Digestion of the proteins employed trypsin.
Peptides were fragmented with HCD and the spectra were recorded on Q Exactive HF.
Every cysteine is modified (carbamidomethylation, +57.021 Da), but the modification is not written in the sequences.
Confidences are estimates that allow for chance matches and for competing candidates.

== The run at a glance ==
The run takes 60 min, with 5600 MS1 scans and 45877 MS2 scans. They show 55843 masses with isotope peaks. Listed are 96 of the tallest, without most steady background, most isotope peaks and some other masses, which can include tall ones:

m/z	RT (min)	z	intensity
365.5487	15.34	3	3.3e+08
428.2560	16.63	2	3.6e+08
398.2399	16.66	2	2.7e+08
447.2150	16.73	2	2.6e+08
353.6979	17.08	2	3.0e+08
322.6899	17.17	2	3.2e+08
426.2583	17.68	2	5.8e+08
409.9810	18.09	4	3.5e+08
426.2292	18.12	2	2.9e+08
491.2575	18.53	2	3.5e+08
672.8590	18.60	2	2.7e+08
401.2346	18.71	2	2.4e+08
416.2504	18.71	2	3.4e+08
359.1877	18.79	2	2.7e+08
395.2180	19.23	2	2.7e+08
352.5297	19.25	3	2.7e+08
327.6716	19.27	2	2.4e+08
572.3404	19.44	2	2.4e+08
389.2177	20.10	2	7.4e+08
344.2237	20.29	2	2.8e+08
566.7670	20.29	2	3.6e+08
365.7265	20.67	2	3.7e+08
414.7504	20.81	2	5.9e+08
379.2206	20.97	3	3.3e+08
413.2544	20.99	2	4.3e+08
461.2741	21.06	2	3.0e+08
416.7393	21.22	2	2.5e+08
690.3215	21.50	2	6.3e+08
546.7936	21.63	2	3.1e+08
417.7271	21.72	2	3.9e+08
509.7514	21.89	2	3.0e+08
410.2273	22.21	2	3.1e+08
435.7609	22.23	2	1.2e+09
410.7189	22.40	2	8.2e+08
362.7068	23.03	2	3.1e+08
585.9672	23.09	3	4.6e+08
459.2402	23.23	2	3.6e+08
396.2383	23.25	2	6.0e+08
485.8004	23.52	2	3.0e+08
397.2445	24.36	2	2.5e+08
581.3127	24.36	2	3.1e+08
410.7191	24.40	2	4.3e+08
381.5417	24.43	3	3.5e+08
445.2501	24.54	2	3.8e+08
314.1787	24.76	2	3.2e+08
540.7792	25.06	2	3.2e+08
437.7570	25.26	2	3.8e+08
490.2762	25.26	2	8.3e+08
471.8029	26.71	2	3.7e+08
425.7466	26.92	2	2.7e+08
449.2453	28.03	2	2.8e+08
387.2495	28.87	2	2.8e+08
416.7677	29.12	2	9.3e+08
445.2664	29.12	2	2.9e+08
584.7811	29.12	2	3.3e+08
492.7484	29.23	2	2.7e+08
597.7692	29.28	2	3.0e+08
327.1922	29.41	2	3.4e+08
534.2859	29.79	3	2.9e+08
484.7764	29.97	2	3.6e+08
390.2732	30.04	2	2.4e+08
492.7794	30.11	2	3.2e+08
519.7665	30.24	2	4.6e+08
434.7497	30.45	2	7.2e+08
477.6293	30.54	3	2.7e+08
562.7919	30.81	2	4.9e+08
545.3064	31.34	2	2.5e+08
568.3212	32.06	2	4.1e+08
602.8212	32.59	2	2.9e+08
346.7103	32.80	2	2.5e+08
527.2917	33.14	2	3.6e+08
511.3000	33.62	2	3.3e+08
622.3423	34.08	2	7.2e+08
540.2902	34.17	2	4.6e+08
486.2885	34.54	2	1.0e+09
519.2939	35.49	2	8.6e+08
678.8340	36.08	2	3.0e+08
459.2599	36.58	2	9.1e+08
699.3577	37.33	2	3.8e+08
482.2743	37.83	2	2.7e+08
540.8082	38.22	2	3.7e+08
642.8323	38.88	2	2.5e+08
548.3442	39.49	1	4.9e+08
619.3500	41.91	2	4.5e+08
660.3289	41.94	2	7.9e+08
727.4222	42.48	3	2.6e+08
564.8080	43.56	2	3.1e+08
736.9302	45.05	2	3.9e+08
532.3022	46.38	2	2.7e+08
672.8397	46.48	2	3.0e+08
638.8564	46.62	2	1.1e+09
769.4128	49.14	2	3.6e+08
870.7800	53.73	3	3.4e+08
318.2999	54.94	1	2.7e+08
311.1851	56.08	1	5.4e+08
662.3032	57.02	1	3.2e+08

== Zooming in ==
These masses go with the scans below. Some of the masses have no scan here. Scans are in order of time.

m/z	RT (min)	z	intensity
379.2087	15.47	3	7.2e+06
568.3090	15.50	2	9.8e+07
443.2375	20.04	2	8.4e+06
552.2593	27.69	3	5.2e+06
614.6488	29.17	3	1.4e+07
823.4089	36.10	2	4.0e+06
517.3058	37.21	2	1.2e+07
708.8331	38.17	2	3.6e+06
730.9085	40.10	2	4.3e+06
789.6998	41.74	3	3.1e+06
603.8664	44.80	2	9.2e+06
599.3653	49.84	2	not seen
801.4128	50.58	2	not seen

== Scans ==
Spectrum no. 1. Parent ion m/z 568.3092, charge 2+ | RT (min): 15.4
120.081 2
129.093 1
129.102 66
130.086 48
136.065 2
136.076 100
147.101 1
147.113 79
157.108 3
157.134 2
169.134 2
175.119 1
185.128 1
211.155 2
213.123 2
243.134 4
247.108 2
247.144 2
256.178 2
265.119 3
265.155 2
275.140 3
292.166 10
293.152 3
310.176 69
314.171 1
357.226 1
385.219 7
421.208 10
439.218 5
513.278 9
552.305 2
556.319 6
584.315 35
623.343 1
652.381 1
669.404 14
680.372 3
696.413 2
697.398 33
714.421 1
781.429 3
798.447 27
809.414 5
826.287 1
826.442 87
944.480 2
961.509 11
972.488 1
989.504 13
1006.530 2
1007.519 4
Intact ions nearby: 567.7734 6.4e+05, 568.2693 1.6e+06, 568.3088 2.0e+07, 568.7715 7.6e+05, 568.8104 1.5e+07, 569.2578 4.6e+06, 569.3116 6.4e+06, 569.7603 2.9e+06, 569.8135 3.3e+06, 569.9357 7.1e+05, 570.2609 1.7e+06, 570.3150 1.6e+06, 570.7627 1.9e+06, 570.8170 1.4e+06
Labelled peaks:
- 129.102: y1-18
- 130.086: y1-17
- 136.076: immonium Y
- 147.113: y1
- 157.134: int(AL-28)
- 185.128: int(AL)
- 243.134: int(LE)
- 256.178: b2
- 292.166: y2-18
- 293.152: y2-17
- 310.176: y2
- 314.171: int(ALE)
- 357.226: a3
- 385.219: b3
- 421.208: y3-18
- 439.218: y3
- 513.278: b4
- 552.305: y4
- 556.319: a5
- 584.315: b5
- 623.343: y5
- 669.404: a6
- 680.372: b6-17
- 697.398: b6
- 798.447: a7
- 809.414: b7-17
- 826.442: b7
- 961.509: a8
- 989.504: b8
Interpretation: RVEQALEYK (high)

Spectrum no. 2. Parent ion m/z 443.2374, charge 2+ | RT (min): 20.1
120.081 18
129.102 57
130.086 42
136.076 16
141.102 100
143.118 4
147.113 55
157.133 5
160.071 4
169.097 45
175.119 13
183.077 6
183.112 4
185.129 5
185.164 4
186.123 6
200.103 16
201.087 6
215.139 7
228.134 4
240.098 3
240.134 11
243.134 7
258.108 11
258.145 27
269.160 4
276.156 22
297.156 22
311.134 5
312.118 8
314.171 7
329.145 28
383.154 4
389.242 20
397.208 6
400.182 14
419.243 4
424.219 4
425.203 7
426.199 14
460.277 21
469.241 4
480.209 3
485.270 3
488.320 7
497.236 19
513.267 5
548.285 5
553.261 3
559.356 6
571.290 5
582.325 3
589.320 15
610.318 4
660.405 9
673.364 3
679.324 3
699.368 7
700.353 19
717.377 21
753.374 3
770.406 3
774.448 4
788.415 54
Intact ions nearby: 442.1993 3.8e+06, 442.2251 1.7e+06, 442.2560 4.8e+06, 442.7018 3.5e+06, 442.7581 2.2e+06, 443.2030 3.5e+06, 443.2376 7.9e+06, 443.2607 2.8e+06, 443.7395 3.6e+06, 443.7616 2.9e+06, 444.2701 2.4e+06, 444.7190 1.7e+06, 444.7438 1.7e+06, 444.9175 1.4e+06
Labelled peaks:
- 129.102: y1-18
- 130.086: y1-17
- 141.102: a2
- 147.113: y1
- 157.133: int(AL-28)
- 169.097: b2
- 183.077: int(EA-18)
- 185.129: int(AL)
- 200.103: int(AQ)
- 201.087: int(EA)
- 215.139: int(LE-28)
- 240.098: int(QE-18)
- 243.134: int(LE)
- 258.108: int(QE)
- 258.145: y2-18
- 269.160: a3
- 276.156: y2
- 297.156: b3
- 311.134: int(AQE-18)
- 314.171: int(EAL)
- 329.145: int(AQE)
- 389.242: y3
- 400.182: int(AQEA)
- 426.199: b4
- 460.277: y4
- 469.241: a5
- 480.209: b5-17
- 497.236: b5
- 582.325: a6
- 589.320: y5
- 610.318: b6
- 699.368: y6-18
- 700.353: y6-17
- 717.377: y6
- 770.406: y7-18
- 788.415: y7
Interpretation: PAQEALEK (high)

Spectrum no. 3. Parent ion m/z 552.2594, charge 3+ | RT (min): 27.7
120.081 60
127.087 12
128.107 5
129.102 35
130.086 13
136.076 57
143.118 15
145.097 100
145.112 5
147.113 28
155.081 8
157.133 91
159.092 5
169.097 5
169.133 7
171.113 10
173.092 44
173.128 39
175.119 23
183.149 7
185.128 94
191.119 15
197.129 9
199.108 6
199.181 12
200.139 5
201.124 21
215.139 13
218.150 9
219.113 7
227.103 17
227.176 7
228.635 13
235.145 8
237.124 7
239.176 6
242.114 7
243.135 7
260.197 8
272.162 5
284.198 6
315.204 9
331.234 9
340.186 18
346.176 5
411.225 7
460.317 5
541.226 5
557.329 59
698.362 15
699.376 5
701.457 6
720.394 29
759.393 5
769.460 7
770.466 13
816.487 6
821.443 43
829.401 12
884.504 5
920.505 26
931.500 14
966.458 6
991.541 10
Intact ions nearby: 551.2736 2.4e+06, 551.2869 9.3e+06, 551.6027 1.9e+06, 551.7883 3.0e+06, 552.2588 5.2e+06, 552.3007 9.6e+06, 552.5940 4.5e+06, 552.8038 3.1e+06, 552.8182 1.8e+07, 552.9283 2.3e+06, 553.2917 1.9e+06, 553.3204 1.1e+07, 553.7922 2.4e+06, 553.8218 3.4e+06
Labelled peaks:
- 120.081: immonium F
- 145.097: a2
- 155.081: b2-18
- 173.092: b2
- 175.119: y1
- 242.114: b3-18
- 698.362: y5
- 829.401: y6
- 966.458: y7
Interpretation: ATSLNSDHMTFFQR (fairly high)

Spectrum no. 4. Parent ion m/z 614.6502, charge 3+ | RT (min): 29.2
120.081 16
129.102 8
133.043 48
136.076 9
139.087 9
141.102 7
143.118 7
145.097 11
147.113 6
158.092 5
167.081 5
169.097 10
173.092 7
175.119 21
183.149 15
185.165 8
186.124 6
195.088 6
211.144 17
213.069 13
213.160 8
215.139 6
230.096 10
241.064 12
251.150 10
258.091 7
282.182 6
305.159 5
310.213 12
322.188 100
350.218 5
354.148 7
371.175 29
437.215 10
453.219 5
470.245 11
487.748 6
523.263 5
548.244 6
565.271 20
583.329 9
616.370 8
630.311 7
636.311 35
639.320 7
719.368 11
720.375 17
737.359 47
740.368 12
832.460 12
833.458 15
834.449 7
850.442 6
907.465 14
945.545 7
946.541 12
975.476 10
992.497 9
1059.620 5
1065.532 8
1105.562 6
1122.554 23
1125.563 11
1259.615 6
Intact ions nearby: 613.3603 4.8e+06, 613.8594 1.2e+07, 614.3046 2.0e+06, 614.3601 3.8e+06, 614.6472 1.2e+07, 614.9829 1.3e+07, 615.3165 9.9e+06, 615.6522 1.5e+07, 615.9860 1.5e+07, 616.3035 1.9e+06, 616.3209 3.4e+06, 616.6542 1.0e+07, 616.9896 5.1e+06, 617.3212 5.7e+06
Labelled peaks:
- 120.081: immonium F
- 133.043: a1
- 145.097: int(TA-28)
- 158.092: y1-17
- 173.092: int(TA)
- 175.119: y1
- 183.149: int(PL-28)
- 185.165: int(LV-28)
- 195.088: int(HG)
- 211.144: int(PL)
- 213.160: int(LV)
- 215.139: int(LT)
- 230.096: a2
- 251.150: int(LH)
- 258.091: b2
- 305.159: y2-17
- 310.213: int(PLV)
- 322.188: y2
- 350.218: int(VLH)
- 371.175: b3
- 437.215: y3
- 470.245: b4
- 487.748: b10-18(2+)
- 548.244: y4-17
- 565.271: y4
- 583.329: b5
- 630.311: y12(2+)
- 636.311: y5
- 737.359: y6
- 850.442: y7
- 907.465: y8
- 992.497: b10
- 1065.532: y10
- 1122.554: y11
- 1259.615: y12
Interpretation: CPLVLHGGTGLTAQDFR (high)

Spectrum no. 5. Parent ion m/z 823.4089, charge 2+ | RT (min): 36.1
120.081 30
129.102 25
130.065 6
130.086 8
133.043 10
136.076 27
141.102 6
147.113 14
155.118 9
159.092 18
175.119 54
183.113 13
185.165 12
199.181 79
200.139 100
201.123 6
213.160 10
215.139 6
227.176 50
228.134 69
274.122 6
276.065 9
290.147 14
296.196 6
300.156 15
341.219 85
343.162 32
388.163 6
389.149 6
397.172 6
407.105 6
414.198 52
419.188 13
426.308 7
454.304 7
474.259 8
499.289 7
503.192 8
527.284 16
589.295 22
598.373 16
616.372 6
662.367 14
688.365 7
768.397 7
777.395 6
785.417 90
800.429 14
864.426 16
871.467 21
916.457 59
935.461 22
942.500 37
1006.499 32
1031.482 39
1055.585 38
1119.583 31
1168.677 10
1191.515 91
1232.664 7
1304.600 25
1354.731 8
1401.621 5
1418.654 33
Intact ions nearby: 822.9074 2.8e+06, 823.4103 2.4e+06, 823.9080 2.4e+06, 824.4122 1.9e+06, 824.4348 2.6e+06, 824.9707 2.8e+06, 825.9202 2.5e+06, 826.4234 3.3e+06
Labelled peaks:
- 133.043: immonium C(cam)
- 175.119: y1
- 199.181: a2
- 200.139: int(IN-28)
- 227.176: b2
- 228.134: int(IN)
- 274.122: int(IC)
- 276.065: int(CD)
- 290.147: y2
- 300.156: int(GIE)
- 341.219: b3
- 388.163: int(NIC)
- 389.149: int(ICD)
- 407.105: int(CDM)
- 419.188: y3
- 426.308: a4
- 454.304: b4
- 503.192: int(NICD)
- 589.295: y5
- 688.365: y6
- 768.397: y7-17
- 785.417: y7
- 916.457: y8
- 1031.482: y9
- 1191.515: y10
- 1304.600: y11
- 1401.621: y12-17
- 1418.654: y12
Interpretation: IINICDMPVGIEDR isolated at M+1 (high)

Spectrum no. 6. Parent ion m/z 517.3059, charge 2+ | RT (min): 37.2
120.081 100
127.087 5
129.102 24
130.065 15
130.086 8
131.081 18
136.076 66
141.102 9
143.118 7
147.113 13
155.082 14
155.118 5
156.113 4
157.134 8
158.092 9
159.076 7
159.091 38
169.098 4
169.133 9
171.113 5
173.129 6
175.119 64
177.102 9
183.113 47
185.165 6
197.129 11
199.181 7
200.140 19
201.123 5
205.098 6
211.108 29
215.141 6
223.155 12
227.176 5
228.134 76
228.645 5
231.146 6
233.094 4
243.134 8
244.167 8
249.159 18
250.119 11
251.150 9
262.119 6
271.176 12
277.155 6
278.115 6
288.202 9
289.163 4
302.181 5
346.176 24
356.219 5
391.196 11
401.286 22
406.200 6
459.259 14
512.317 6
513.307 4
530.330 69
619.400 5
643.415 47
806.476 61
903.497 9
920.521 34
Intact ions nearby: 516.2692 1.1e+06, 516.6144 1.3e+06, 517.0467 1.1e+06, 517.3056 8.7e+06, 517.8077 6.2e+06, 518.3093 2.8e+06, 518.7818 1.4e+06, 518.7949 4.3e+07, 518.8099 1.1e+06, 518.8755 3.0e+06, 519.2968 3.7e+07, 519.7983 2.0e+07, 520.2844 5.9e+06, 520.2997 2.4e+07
Labelled peaks:
- 136.076: immonium Y
- 158.092: y1-17
- 175.119: y1
- 199.181: int(LL-28)
- 200.140: a2
- 211.108: b2-17
- 215.141: int(IE-28)
- 227.176: int(LL)
- 228.134: b2
- 243.134: int(IE)
- 249.159: int(YI-28)
- 250.119: int(NY-28)
- 271.176: y2-17
- 277.155: int(YI)
- 278.115: int(NY)
- 288.202: y2
- 356.219: int(IEL)
- 391.196: b3
- 401.286: y3
- 406.200: int(YIE)
- 512.317: y4-18
- 513.307: y4-17
- 530.330: y4
- 643.415: y5
- 806.476: y6
- 903.497: y7-17
- 920.521: y7
Interpretation: LNYIELLR (high)

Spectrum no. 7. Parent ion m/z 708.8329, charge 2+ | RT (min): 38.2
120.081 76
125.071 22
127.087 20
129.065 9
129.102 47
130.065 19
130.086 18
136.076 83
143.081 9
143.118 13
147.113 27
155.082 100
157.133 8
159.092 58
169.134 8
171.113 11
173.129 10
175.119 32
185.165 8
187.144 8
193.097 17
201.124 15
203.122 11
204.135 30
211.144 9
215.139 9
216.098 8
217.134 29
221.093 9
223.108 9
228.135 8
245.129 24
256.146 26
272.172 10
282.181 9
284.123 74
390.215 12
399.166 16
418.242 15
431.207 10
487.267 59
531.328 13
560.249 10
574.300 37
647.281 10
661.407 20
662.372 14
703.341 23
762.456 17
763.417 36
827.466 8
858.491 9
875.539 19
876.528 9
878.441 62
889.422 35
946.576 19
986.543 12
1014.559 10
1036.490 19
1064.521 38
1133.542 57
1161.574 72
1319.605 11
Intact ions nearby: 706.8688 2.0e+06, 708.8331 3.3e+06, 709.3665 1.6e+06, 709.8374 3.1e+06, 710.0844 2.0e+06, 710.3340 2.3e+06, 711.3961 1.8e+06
Labelled peaks:
- 120.081: immonium F
- 127.087: a2
- 129.102: y1-18
- 130.086: y1-17
- 147.113: y1
- 155.082: b2
- 159.092: immonium W
- 204.135: y2
- 217.134: int(PF-28)
- 245.129: int(PF)
- 284.123: b3
- 390.215: y3
- 431.207: int(PFW)
- 487.267: y4
- 560.249: int(EPFW)
- 574.300: y5
- 647.281: int(PFWES)
- 703.341: y6
- 889.422: y7
- 1036.490: y8
- 1133.542: y9
- 1319.605: y11
Interpretation: PGEPFWESPWGK (high)

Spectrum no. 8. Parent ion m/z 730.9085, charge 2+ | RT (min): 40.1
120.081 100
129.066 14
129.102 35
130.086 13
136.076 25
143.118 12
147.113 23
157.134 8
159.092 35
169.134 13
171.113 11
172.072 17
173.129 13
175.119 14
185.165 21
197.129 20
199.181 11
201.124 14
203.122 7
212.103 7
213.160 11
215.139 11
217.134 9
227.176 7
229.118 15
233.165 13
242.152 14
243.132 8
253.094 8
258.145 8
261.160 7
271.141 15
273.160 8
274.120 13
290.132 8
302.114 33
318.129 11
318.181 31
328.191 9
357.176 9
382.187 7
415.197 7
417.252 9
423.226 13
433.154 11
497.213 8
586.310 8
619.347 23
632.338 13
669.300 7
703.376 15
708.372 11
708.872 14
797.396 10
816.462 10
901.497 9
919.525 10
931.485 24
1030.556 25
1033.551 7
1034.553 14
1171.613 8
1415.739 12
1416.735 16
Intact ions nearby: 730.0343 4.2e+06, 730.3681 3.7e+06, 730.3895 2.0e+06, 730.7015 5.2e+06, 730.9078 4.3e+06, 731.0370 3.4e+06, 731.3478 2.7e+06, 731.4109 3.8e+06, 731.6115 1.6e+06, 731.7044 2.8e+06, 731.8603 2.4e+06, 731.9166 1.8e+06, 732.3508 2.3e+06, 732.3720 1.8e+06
Labelled peaks:
- 120.081: immonium F
- 129.102: y1-18
- 130.086: y1-17
- 143.118: a2
- 147.113: y1
- 171.113: b2
- 201.124: y2-17
- 271.141: int(GAAA)
- 318.181: b3
- 417.252: y5
- 632.338: y7
- 703.376: y8
- 816.462: y9
- 931.485: y10
- 1030.556: y11
Interpretation: GLFIVDLASQGAAAK (high)

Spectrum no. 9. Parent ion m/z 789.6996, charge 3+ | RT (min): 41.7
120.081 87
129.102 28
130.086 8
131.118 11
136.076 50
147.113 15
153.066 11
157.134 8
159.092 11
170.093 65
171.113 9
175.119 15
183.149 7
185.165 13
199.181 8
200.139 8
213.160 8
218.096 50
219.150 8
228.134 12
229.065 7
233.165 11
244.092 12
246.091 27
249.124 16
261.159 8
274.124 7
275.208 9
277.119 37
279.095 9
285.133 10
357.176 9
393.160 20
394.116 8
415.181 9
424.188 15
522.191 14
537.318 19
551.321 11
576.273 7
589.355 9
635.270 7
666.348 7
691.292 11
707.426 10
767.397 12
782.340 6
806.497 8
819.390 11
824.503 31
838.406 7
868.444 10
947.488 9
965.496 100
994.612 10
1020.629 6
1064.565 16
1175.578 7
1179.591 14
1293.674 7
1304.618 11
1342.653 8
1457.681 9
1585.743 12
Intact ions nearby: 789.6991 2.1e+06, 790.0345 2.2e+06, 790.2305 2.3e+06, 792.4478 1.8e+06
Labelled peaks:
- 120.081: immonium F
- 129.102: y1-18
- 130.086: y1-17
- 136.076: immonium Y
- 147.113: y1
- 171.113: int(LG)
- 218.096: a2
- 229.065: b2-17
- 233.165: int(FL-28)
- 244.092: int(GAD)
- 246.091: b2
- 249.124: int(FE-28)
- 261.159: int(FL)
- 275.208: y2
- 277.119: int(FE)
- 279.095: int(DY)
- 357.176: int(LGAD)
- 393.160: b3
- 415.181: int(PTTD)
- 424.188: int(FEF)
- 551.321: y4
- 666.348: y5
- 691.292: int(PTTDFE)
- 767.397: y6
- 868.444: y7
- 947.488: y8-18
- 965.496: y8
- 1064.565: y9
- 1179.591: y10
- 1342.653: y11
- 1457.681: y12
- 1585.743: y14
Interpretation: NMFEFLGADYN[+0.9840]VPTTDFEKK (high)

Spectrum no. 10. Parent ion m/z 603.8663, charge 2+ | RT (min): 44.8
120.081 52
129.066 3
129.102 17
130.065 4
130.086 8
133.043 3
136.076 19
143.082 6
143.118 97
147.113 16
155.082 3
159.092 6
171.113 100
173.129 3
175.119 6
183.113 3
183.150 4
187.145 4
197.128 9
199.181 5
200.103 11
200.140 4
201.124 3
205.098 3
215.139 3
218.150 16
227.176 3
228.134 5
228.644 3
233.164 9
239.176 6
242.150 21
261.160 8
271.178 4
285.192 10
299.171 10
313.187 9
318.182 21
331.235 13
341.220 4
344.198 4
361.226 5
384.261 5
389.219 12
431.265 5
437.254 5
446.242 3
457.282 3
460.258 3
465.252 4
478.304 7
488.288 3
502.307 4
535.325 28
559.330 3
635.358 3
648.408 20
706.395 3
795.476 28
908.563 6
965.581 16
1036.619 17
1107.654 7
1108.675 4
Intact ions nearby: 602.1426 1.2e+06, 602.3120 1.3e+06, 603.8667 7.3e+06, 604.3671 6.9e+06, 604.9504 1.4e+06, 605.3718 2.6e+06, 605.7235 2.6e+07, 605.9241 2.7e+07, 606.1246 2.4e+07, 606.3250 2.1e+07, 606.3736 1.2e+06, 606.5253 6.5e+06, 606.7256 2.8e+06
Labelled peaks:
- 120.081: immonium F
- 129.066: int(AG)
- 129.102: y1-18
- 130.086: y1-17
- 143.082: int(AA)
- 143.118: a2
- 147.113: y1
- 171.113: b2
- 200.103: int(AAG)
- 200.140: y2-18
- 201.124: y2-17
- 205.098: int(GF)
- 218.150: y2
- 233.164: int(LF-28)
- 242.150: b3
- 261.160: int(LF)
- 271.178: a4
- 299.171: b4
- 313.187: int(AAGL)
- 318.182: int(GLF)
- 331.235: y3
- 389.219: int(AGLF)
- 431.265: int(GLFI)
- 465.252: int(FIGF)
- 478.304: y4
- 535.325: y5
- 559.330: b6
- 648.408: y6
- 795.476: y7
- 908.563: y8
- 965.581: y9
- 1036.619: y10
- 1107.654: y11
Interpretation: VAAGLFIGFLAK (high)

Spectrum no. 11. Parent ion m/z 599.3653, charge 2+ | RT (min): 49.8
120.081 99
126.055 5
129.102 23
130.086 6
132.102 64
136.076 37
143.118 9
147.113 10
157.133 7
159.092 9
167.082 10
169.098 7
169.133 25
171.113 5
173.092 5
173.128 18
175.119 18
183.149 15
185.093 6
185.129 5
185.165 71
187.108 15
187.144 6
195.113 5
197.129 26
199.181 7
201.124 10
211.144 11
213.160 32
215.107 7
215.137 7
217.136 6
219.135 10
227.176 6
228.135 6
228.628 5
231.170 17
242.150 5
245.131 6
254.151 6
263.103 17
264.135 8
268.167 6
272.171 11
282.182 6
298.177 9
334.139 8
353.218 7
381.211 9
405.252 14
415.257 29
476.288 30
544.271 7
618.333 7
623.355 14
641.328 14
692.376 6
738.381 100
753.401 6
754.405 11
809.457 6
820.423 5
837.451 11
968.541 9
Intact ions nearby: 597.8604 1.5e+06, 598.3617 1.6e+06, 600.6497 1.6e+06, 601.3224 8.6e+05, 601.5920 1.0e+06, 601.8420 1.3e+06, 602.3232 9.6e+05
Labelled peaks: -
Interpretation: unidentified

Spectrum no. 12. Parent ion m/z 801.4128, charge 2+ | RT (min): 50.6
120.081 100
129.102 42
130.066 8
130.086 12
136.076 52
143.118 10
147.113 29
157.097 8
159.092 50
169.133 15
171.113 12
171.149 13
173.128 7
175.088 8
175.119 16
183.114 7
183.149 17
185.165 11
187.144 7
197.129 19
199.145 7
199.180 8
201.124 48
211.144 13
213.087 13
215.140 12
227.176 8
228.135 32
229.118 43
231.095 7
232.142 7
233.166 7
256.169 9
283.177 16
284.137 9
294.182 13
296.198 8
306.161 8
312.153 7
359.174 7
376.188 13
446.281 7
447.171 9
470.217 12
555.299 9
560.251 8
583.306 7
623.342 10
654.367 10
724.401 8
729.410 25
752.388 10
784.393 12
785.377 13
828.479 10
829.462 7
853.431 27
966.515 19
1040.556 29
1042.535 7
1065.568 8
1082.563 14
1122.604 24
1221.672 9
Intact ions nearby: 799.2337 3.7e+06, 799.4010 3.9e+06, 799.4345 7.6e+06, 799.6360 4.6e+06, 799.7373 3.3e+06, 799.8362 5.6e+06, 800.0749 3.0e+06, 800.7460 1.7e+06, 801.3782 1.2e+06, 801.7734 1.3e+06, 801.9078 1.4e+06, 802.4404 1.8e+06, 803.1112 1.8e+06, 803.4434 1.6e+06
Labelled peaks:
- 120.081: immonium F
- 129.102: y1-18
- 130.086: y1-17
- 147.113: y1
- 159.092: immonium W
- 201.124: a2
- 229.118: b2
- 376.188: b3
- 446.281: y3
- 470.217: int(PWW)
- 583.306: int(PWWL)
- 729.410: y5
- 828.479: y6
- 1040.556: y8
Interpretation: DIFWPDVPWWLK (fairly high)

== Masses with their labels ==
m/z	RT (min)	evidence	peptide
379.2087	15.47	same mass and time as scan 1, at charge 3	RVEQALEYK
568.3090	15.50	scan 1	RVEQALEYK
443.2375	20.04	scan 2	PAQEALEK
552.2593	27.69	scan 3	ATSLNSDHMTFFQR
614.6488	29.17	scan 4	CPLVLHGGTGLTAQDFR
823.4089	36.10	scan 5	IINICDMPVGIEDR isolated at M+1
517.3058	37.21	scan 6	LNYIELLR
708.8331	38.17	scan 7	PGEPFWESPWGK
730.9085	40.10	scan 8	GLFIVDLASQGAAAK
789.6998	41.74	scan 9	NMFEFLGADYN[+0.9840]VPTTDFEKK
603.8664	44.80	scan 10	VAAGLFIGFLAK
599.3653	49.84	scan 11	unknown
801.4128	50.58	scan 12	DIFWPDVPWWLK